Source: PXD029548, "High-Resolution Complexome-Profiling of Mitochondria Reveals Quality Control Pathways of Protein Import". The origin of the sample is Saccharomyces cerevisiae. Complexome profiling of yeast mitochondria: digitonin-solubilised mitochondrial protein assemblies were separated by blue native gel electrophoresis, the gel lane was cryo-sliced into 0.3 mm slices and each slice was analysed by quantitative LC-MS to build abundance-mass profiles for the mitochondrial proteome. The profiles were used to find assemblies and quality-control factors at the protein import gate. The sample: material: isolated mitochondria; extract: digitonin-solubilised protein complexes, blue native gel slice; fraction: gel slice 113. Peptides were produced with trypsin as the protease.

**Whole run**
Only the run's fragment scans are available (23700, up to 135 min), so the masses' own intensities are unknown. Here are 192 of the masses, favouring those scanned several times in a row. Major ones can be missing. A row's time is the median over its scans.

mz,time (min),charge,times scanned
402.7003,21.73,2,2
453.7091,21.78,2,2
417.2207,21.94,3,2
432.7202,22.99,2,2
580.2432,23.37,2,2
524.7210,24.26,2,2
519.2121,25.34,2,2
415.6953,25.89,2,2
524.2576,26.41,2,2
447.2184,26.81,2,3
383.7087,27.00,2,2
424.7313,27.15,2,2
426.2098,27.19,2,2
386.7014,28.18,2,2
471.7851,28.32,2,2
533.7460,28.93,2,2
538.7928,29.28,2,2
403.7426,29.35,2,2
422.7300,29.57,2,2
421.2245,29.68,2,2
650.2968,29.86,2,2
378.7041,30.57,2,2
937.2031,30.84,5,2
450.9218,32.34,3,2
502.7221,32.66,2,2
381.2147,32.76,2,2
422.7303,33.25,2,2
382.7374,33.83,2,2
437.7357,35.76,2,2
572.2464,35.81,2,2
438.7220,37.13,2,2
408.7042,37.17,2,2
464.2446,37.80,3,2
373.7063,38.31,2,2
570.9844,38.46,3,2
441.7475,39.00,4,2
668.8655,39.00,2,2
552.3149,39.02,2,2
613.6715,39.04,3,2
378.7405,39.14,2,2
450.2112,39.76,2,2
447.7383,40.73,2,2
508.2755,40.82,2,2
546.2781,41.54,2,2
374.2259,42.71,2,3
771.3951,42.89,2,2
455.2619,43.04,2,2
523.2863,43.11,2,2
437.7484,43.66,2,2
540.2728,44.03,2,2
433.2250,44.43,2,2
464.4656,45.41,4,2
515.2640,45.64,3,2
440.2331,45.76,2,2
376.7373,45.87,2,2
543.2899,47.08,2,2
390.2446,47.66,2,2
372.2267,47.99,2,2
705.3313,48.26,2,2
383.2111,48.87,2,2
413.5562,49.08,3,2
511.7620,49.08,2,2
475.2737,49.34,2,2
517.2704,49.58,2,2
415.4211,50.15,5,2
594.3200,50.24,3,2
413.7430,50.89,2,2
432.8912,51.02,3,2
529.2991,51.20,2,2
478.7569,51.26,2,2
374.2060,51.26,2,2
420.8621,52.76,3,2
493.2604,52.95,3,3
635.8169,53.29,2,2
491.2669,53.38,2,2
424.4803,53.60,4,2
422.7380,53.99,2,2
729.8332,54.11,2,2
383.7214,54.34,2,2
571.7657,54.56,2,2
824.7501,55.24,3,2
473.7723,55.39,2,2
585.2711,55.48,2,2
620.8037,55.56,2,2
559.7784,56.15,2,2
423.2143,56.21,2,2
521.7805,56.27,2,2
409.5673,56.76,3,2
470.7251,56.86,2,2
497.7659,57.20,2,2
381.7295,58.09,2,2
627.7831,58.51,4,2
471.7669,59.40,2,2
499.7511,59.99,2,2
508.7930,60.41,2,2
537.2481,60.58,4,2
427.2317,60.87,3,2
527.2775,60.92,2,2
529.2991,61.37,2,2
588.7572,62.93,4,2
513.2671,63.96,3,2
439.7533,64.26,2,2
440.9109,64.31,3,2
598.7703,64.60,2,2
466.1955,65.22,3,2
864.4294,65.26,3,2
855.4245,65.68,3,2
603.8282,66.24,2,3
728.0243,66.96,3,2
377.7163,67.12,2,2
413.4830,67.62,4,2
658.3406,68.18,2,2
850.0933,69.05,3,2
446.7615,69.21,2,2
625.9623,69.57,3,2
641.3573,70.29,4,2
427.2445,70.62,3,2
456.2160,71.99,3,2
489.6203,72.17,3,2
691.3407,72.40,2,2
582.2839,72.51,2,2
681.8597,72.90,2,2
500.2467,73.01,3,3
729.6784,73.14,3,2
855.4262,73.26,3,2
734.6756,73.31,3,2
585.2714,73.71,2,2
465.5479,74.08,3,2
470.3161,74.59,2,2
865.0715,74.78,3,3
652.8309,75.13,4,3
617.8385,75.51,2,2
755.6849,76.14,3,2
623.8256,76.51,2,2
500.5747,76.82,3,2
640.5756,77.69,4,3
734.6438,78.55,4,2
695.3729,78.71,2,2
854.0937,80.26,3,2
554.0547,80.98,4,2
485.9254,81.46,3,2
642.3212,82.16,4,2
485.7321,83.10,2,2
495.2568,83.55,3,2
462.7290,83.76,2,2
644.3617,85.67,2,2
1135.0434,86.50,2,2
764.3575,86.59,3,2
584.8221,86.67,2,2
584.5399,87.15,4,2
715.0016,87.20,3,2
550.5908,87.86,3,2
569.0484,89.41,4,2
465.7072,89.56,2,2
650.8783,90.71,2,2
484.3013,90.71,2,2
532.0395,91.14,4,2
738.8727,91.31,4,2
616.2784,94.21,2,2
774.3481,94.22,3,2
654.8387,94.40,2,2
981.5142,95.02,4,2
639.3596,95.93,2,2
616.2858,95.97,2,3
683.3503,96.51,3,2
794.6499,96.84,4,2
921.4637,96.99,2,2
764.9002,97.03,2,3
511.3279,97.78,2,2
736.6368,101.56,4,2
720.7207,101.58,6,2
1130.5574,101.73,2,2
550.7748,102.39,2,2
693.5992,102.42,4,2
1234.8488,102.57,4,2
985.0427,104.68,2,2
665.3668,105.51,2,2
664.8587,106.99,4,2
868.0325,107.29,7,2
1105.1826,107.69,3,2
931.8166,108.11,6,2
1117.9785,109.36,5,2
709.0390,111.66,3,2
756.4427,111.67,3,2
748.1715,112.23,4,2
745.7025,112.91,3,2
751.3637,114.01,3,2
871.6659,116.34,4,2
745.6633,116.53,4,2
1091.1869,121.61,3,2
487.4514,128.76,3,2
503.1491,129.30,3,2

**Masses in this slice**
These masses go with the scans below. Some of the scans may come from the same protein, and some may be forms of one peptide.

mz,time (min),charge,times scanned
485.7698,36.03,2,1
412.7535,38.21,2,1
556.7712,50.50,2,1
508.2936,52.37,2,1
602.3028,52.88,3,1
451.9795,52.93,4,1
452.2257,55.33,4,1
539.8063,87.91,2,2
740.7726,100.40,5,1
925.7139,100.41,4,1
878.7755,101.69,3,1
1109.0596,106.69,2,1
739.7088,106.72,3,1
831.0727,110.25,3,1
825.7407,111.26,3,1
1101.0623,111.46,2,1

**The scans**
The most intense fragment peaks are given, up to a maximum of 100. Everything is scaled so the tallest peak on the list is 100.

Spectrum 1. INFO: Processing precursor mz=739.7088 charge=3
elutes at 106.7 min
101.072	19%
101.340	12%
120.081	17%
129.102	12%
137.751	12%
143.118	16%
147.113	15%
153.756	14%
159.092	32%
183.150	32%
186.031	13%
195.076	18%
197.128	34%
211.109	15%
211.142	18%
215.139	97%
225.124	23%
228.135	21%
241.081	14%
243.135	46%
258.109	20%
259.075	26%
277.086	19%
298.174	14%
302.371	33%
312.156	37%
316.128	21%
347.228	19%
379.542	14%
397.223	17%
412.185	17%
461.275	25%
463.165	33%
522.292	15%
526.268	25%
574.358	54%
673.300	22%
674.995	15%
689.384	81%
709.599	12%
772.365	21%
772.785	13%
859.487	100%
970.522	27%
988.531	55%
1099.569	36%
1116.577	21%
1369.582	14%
Top hit: ELSPLWEM[Oxidation]VQEGIDLNSIK (very high, 98%)
Explained peaks: y8 = 859.487 | a2 = 215.139 | y6 = 689.384 | y9 = 988.531 | y5 = 574.358 | b2 = 243.135 | b3-H2O = 312.156 | y10-NH3 = 1099.569 | int WEM[Oxidation] = 463.165 | immonium W = 159.092 | int PL-CO = 183.150 | y9-H2O = 970.522 | int EM[Oxidation]-H2O = 259.075 | int PLWE = 526.268 | y4 = 461.275 | b2-H2O = 225.124 | int PLWEM[Oxidation] = 673.300 | y10 = 1116.577 | int PLWEM[Oxidation]V = 772.365 | int VQ = 228.135 | int WE = 316.128 | int QE = 258.109 | immonium Q = 101.072 | int EM[Oxidation] = 277.086 | y3 = 347.228 | int PL = 211.142 | int PLW = 397.223 | b5-H2O = 522.292 | y1 = 147.113 | int LSP = 298.174 | y1-H2O = 129.102

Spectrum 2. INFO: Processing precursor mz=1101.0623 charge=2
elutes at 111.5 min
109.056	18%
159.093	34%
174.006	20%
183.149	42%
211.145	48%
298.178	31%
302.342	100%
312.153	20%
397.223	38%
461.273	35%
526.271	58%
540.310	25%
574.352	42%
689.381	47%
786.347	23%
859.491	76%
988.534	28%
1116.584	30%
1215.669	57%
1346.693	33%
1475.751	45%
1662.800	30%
Relative to scan 1, the neutral mass is about 15.99 Da lighter. The peaks in common include that scan's y4, y5, y6, y8, y9 and y10.
Top hit: ELSPLWEMVQEGIDLNSIK (very high, 99%)
Explained peaks: y8 = 859.491 | int PLWE = 526.271 | y11 = 1215.669 | int PL = 211.145 | y6 = 689.381 | y13 = 1475.751 | int PL-CO = 183.149 | y5 = 574.352 | int PLW = 397.223 | y4 = 461.273 | immonium W = 159.093 | y12 = 1346.693 | int LSP = 298.178 | y10 = 1116.584 | y9 = 988.534 | b5 = 540.310 | b3-H2O = 312.153

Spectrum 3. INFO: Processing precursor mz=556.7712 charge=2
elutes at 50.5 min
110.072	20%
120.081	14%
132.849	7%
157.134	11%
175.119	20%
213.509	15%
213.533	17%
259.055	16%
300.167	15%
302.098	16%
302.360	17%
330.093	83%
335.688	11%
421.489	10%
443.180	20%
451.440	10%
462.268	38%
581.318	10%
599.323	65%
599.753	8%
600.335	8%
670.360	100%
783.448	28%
Top hit: [Formyl]-DDALAHSSIR (high, 90%)
Explained peaks: y6 = 670.360 | b3 = 330.093 | y5 = 599.323 | y4 = 462.268 | y7 = 783.448 | b4 = 443.180 | y1 = 175.119 | immonium H = 110.072 | b2 = 259.055 | a3 = 302.098 | y5^2 = 300.167 | y6^2 = 335.688 | y5-H2O = 581.318

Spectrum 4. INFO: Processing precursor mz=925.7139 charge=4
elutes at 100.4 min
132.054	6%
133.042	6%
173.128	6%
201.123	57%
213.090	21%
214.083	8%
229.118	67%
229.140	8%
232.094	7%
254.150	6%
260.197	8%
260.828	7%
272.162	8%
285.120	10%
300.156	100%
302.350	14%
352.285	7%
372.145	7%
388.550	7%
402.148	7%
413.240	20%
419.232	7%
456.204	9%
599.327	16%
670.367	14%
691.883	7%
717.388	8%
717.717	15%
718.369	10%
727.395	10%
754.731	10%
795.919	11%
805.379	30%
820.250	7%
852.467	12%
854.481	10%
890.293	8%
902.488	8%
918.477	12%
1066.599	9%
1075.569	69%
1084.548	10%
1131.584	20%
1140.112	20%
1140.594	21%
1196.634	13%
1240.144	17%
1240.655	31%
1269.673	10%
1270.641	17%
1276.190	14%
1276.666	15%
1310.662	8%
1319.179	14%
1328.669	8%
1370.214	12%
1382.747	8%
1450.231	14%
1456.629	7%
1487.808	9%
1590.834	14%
Top hit: DIALSSGSAC[Carbamidomethyl]TSASLEPSYVLHALGKDDALAHSSIR (high, 90%)
Explained peaks: b3 = 300.156 | y20^2 = 1075.569 | b2 = 229.118 | a2 = 201.123 | y23^2 13C = 1240.655 | b4 = 413.240 | y21^2 = 1140.112 | y21-NH3^2 = 1131.584 | y23^2 = 1240.144 | y5 = 599.327 | y20^3 13C = 717.717 | y6 = 670.367 | y15 = 1590.834 | y25^2 = 1319.179 | y22^2 = 1196.634 | y16^2 = 852.467 | y15^2 = 795.919 | y8 = 854.481 | y14^2 = 727.395 | y10 = 1084.548 | y12 = 1269.673 | y25-NH3^2 = 1310.662 | y20^3 = 717.388 | y13 = 1382.747 | a3 = 272.162 | int SSG-H2O = 214.083 | int SSG = 232.094 | y8-NH3^2 = 419.232 | y13^2 = 691.883 | immonium C(cam) = 133.042

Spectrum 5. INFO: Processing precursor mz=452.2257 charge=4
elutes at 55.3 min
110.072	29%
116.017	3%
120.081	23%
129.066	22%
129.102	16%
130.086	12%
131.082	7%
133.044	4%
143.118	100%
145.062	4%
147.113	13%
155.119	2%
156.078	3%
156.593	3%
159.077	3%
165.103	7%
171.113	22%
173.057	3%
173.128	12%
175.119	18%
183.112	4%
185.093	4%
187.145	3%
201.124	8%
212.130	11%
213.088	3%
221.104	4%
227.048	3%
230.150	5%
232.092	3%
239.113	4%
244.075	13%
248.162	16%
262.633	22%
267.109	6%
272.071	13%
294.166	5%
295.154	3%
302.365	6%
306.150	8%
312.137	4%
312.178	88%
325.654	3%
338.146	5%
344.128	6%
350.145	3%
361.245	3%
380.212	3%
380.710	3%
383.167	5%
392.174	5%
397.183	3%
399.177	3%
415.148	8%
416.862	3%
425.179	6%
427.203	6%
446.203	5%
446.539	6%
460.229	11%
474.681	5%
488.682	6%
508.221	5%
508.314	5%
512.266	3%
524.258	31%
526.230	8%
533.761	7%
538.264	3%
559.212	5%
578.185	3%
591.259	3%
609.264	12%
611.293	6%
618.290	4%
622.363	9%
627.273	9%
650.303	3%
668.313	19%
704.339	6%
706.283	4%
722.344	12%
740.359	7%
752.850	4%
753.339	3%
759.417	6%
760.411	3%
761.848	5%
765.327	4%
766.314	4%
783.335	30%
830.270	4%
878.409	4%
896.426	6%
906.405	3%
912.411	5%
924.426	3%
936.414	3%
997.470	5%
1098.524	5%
Top hit: GLLSAEHTTLN[Deamidated]GSPDHR (very high, 99%)
Explained peaks: a2 = 143.118 | y2 = 312.178 | y4 = 524.258 | y7 = 783.335 | immonium H = 110.072 | y4^2 = 262.633 | b2 = 171.113 | y6 = 668.313 | y1 = 175.119 | int LS-CO = 173.128 | y5^2 = 306.150 | int LS = 201.124 | int SA-CO = 131.082 | int SAEH = 425.179 | y5 = 611.293 | y8 = 896.426 | int EH = 267.109 | y3 = 427.203 | y10 = 1098.524 | y7^2 = 392.174 | int AEH = 338.146 | y2-H2O = 294.166 | y7-H2O^2 = 383.167 | y9 = 997.470 | y14^2 = 761.848 | y14-H2O^2 = 752.850 | int HT = 239.113 | y11^2 = 618.290 | y7-H2O = 765.327 | int GS = 145.062 | y8-H2O = 878.409 | int HT-H2O = 221.104 | y7-NH3 = 766.314 | int LS-H2O = 183.112 | int SP = 185.093 | y14-NH3^2 = 753.339 | int SA = 159.077 | int N[Deamidated]G = 173.057 | int PDH = 350.145 | y6-H2O^2 = 325.654 | y2-NH3 = 295.154 | y6-H2O = 650.303 | int PD = 213.088 | y2^2 = 156.593

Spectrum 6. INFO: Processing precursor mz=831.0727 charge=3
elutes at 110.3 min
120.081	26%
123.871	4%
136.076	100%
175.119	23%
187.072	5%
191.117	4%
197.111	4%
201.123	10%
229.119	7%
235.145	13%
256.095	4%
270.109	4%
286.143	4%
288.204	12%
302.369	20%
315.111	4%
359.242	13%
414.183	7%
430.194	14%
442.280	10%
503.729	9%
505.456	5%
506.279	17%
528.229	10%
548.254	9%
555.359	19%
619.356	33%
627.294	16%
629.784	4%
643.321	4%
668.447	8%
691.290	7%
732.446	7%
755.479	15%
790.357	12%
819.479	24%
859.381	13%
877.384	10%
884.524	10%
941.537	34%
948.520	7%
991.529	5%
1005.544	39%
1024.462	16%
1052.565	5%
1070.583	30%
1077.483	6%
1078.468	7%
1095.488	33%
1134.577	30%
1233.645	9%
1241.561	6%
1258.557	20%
Top hit: YPGC[Carbamidomethyl]VNVSFAYVEGESLLM[Oxidation]ALR (very high, 98%)
Explained peaks: immonium Y = 136.076 | y9 = 1005.544 | y9-CH4SO = 941.537 | y5 = 619.356 | b10 = 1095.488 | y10-CH4SO = 1070.583 | y10 = 1134.577 | immonium F = 120.081 | y7 = 819.479 | y1 = 175.119 | b11 = 1258.557 | y5-CH4SO = 555.359 | y4 = 506.279 | int PGC[Carbamidomethyl]VNV = 627.294 | b9 = 1024.462 | y7-CH4SO = 755.479 | y3 = 359.242 | b8-H2O = 859.381 | y2 = 288.204 | b7 = 790.357 | y4-CH4SO = 442.280 | int PGC[Carbamidomethyl]VN = 528.229 | int SL = 201.123 | y8-CH4SO = 884.524 | b8 = 877.384 | y11 = 1233.645 | y6-CH4SO = 668.447 | y8 = 948.520 | b6 = 691.290 | y6 = 732.446 | int VE = 229.119 | int PGC[Carbamidomethyl]V = 414.183 | b10-NH3 = 1078.468 | b10-H2O = 1077.483 | int EG = 187.072 | int PGC[Carbamidomethyl] = 315.111 | int VEG = 286.143

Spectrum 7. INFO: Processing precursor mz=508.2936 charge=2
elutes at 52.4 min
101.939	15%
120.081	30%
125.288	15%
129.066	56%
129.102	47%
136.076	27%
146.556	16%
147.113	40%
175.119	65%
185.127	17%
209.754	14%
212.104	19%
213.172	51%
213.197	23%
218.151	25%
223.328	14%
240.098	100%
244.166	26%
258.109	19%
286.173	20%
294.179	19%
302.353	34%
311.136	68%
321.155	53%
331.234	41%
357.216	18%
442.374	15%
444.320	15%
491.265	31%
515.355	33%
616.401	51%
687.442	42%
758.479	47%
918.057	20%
Top hit: EQAATALLAK (very high, 99%)
Explained peaks: b2-H2O = 240.098 | b3-H2O = 311.136 | y6 = 616.401 | y1-H2O = 129.102 | y8 = 758.479 | y7 = 687.442 | y3 = 331.234 | y1 = 147.113 | y5 = 515.355 | y2 = 218.151 | b2 = 258.109 | int ATAL = 357.216 | int AL = 185.127 | y4 = 444.320

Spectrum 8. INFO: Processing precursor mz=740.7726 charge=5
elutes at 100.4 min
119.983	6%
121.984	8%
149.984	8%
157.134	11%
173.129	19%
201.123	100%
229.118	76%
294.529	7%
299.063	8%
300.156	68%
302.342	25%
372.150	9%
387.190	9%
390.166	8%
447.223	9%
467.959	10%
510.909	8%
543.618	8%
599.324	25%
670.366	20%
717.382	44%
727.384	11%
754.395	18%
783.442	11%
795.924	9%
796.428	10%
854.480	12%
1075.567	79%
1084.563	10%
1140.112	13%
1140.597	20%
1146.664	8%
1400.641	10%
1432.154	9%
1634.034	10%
The same neutral mass as scan 4, in a different charge state and at about the same time. Recurring here: scan 4's y5, y6, y8, y14^2, y15^2, y20^2, y20^3 and y21^2.
Top hit: DIALSSGSAC[Carbamidomethyl]TSASLEPSYVLHALGKDDALAHSSIR (high, 90%)
Explained peaks: a2 = 201.123 | y20^2 = 1075.567 | b2 = 229.118 | b3 = 300.156 | y20^3 = 717.382 | y5 = 599.324 | y6 = 670.366 | y21^2 = 1140.112 | y8 = 854.480 | y14^2 = 727.384 | y7 = 783.442 | y15^2 13C = 796.428 | int PSYV = 447.223 | y15^2 = 795.924

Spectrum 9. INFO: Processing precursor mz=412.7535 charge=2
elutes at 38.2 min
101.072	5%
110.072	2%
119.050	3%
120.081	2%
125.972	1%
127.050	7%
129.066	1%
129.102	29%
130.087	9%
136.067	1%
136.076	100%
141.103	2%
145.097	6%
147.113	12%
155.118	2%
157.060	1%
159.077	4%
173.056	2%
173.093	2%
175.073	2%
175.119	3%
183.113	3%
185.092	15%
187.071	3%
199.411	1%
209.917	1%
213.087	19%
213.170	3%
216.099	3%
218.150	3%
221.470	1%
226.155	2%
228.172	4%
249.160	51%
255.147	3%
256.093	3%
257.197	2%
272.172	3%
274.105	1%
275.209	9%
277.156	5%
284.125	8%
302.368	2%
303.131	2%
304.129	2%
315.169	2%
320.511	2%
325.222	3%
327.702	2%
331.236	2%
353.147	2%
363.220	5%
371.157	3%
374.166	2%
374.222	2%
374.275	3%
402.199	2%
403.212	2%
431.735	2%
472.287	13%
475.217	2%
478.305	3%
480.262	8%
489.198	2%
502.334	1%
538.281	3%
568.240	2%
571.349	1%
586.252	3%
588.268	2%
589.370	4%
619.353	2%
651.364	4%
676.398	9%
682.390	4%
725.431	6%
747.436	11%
Top hit: no reliable match

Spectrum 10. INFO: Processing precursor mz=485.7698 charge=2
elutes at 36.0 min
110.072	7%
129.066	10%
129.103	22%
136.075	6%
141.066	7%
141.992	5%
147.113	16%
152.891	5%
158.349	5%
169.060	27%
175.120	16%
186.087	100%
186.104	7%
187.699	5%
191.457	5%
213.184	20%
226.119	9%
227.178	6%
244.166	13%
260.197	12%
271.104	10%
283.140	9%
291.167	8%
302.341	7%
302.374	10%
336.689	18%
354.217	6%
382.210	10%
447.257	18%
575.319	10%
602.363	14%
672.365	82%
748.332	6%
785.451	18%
Top hit: GQLPQGVSGK (very high, 99%)
Explained peaks: b2 = 186.087 | y7 = 672.365 | b2-NH3 = 169.060 | y1-H2O = 129.103 | y5 = 447.257 | y8 = 785.451 | y7^2 = 336.689 | y1 = 147.113 | int PQGV = 382.210 | y6 = 575.319 | int PQG = 283.140 | int PQ = 226.119 | y3 = 291.167

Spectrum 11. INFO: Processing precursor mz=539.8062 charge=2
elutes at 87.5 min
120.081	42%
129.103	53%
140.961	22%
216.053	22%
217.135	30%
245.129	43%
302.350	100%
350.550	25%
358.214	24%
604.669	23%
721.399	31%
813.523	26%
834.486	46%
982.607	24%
Top hit: no confident match

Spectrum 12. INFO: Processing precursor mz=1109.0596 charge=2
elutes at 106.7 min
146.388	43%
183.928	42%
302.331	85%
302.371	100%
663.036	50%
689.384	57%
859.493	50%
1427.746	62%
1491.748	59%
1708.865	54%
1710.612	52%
Compared with scan 2, this peptide measures about 15.99 Da heavier. Shared peaks include that scan's y6 and y8. Shifted by that mass: scan 2's y13 to 1491.748.
Top hit: ELSPLWEM[Oxidation]VQEGIDLNSIK (low, 60%); alternatively another sequence or form (low, 40%)
Explained peaks: y13-CH4SO = 1427.746 | y13 = 1491.748 | y6 = 689.384 | y8 = 859.493

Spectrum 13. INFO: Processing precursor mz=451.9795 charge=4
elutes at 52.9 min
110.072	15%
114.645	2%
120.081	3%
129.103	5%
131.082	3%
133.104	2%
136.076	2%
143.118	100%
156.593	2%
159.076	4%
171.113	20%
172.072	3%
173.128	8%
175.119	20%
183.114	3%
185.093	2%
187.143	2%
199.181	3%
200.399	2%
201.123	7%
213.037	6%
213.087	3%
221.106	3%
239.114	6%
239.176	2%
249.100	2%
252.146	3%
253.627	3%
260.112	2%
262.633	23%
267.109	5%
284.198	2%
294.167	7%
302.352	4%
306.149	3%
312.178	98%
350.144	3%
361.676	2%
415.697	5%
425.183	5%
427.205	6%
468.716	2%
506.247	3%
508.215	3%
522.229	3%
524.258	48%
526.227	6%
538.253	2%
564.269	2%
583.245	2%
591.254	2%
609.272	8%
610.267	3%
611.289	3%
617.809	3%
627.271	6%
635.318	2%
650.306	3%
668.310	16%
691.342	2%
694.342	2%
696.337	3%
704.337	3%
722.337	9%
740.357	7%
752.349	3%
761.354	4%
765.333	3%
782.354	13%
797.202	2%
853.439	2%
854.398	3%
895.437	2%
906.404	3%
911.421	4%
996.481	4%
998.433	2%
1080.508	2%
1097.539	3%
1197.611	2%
Relative to scan 5, this peptide measures about 0.98 Da lighter. Shared peaks include that scan's y2, y2^2, y3, y4, y4^2, y5, y5^2 and y6. Shifted by that mass, divided by the ion's charge: scan 5's y7 to 782.354, y8 to 895.437, y9 to 996.481, y10 to 1097.539, y14^2 to 761.354.
Top hit: GLLSAEHTTLNGSPDHR (very high, 99%)
Explained peaks: a2 = 143.118 | y2 = 312.178 | y4 = 524.258 | y4^2 = 262.633 | b2 = 171.113 | y1 = 175.119 | y6 = 668.310 | immonium H = 110.072 | y7 = 782.354 | int LS-CO = 173.128 | int LS = 201.123 | y2-H2O = 294.167 | y3 = 427.205 | int HT = 239.114 | int EH = 267.109 | int SA = 159.076 | y14^2 = 761.354 | y9 = 996.481 | y6-H2O = 650.306 | y14-H2O^2 = 752.349 | y4-H2O^2 = 253.627 | y10 = 1097.539 | int PD = 213.087 | y5 = 611.289 | int SA-CO = 131.082 | y4-H2O = 506.247 | y7-NH3 = 765.333 | int NG = 172.072 | int LS-H2O = 183.114 | y5^2 = 306.149 | int PDH = 350.144 | int HT-H2O = 221.106 | y8 = 895.437 | int EH-H2O = 249.100 | b3 = 284.198 | y2^2 = 156.593 | int SP = 185.093 | y10-NH3 = 1080.508

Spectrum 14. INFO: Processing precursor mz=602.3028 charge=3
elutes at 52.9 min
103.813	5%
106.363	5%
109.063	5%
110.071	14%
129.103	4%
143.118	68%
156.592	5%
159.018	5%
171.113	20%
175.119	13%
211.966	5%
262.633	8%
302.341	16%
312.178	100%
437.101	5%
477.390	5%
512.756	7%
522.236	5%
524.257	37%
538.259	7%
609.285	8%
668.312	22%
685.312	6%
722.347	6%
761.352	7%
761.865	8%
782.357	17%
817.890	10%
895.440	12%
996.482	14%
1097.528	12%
Same neutral mass as scan 13, in a different charge state and at about the same time. Shared peaks include scan 13's y4, y4^2, y6, y7, y8, y9, y10 and y14^2.
Top hit: GLLSAEHTTLNGSPDHR (very high, 99%)
Explained peaks: y2 = 312.178 | a2 = 143.118 | y4 = 524.257 | y6 = 668.312 | b2 = 171.113 | y7 = 782.357 | immonium H = 110.071 | y9 = 996.482 | y1 = 175.119 | y10 = 1097.528 | y8 = 895.440 | y15^2 = 817.890 | y4^2 = 262.633 | y11-NH3^2 = 609.285 | y14^2 = 761.352 | y2^2 = 156.592

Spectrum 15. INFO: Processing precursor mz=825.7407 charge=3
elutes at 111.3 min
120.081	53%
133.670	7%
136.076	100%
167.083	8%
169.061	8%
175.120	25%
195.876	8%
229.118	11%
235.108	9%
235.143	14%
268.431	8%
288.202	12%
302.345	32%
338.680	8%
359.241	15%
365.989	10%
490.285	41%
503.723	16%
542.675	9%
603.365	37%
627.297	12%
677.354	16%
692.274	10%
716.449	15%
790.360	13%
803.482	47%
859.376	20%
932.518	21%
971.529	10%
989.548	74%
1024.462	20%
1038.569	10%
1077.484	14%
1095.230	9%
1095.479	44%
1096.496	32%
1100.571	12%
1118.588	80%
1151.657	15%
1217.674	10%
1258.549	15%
Compared with scan 6, the neutral mass is about 16.00 Da lighter. The peaks in common include that scan's b7, b9, b10, b11, y1, y2 and y3. Shifted by that mass: scan 6's y4 to 490.285, y5 to 603.365, y6 to 716.449, y7 to 803.482, y8 to 932.518.
Top hit: YPGC[Carbamidomethyl]VNVSFAYVEGESLLMALR (very high, 99%)
Explained peaks: immonium Y = 136.076 | y10 = 1118.588 | y9 = 989.548 | immonium F = 120.081 | y7 = 803.482 | b10 = 1095.479 | y4 = 490.285 | y5 = 603.365 | y1 = 175.120 | y8 = 932.518 | b8-H2O = 859.376 | b9 = 1024.462 | y6 = 716.449 | y3 = 359.241 | b11 = 1258.549 | b10-H2O = 1077.484 | b7 = 790.360 | int PGC[Carbamidomethyl]VNV = 627.297 | y2 = 288.202 | y10-H2O = 1100.571 | int VE = 229.118 | y11 = 1217.674 | y9-H2O = 971.529 | int SF = 235.108

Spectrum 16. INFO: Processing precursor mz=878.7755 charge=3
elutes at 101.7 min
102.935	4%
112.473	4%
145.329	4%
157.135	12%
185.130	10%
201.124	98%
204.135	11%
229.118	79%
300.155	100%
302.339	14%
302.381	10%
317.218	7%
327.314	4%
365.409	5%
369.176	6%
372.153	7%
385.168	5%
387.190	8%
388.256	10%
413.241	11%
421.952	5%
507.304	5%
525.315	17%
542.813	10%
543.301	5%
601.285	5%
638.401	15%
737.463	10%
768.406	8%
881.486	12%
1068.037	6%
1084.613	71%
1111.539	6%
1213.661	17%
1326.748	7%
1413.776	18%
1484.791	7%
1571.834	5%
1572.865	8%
Compared with scan 4, this peptide measures about 1065.52 Da lighter. Shared peaks include that scan's b2, b3 and b4. Moved by the same mass, divided by the ion's charge: that scan's y13 to 317.218 (y3 here), y15 to 525.315 (y5 here), y20^2 to 542.813 (y10^2 here).
Top hit: DIALSSGSAC[Carbamidomethyl]TSASLEPSYVLHALGK (very high, 99%)
Explained peaks: b3 = 300.155 | a2 = 201.124 | b2 = 229.118 | y10 = 1084.613 | y13 = 1413.776 | y5 = 525.315 | y11 = 1213.661 | y6 = 638.401 | int IA-CO = 157.135 | b4 = 413.241 | y2 = 204.135 | int IA = 185.130 | y4 = 388.256 | y10^2 = 542.813 | y7 = 737.463 | y3 = 317.218 | y12 = 1326.748 | y21^2 = 1068.037 | y22^2 = 1111.539 | y15 = 1571.834

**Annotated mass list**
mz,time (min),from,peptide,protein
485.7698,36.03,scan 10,GQLPQGVSGK,LYS4
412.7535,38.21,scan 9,unknown,-
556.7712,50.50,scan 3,[Formyl]-DDALAHSSIR,NFS1
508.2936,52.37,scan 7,EQAATALLAK,LYS4
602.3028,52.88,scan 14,GLLSAEHTTLNGSPDHR,NFS1
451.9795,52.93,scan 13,GLLSAEHTTLNGSPDHR,NFS1
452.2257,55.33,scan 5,GLLSAEHTTLN[Deamidated]GSPDHR,NFS1
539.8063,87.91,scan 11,unknown,-
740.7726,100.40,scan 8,DIALSSGSAC[Carbamidomethyl]TSASLEPSYVLHALGKDDALAHSSIR,NFS1
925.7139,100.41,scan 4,DIALSSGSAC[Carbamidomethyl]TSASLEPSYVLHALGKDDALAHSSIR,NFS1
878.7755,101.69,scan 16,DIALSSGSAC[Carbamidomethyl]TSASLEPSYVLHALGK,NFS1
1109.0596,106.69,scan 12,ELSPLWEM[Oxidation]VQEGIDLNSIK (uncertain),"NFS1, if the peptide is right"
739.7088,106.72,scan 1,ELSPLWEM[Oxidation]VQEGIDLNSIK,NFS1
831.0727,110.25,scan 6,YPGC[Carbamidomethyl]VNVSFAYVEGESLLM[Oxidation]ALR,NFS1
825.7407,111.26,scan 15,YPGC[Carbamidomethyl]VNVSFAYVEGESLLMALR,NFS1
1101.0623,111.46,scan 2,ELSPLWEMVQEGIDLNSIK,NFS1

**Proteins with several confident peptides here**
- Scans 1, 2, 3, 4, 5, 6, 8, 13, 14, 15 and 16: 6 peptides of Cysteine desulfurase, mitochondrial (NFS1, P25374). These scans cover residues 373-447 and 475-493 of its 497 residues. Scan 12 may belong here too.
- Scans 7 and 10: 2 peptides of Homoaconitase, mitochondrial (LYS4, P49367). These scans cover residues 186-195 and 580-589 of its 693 residues.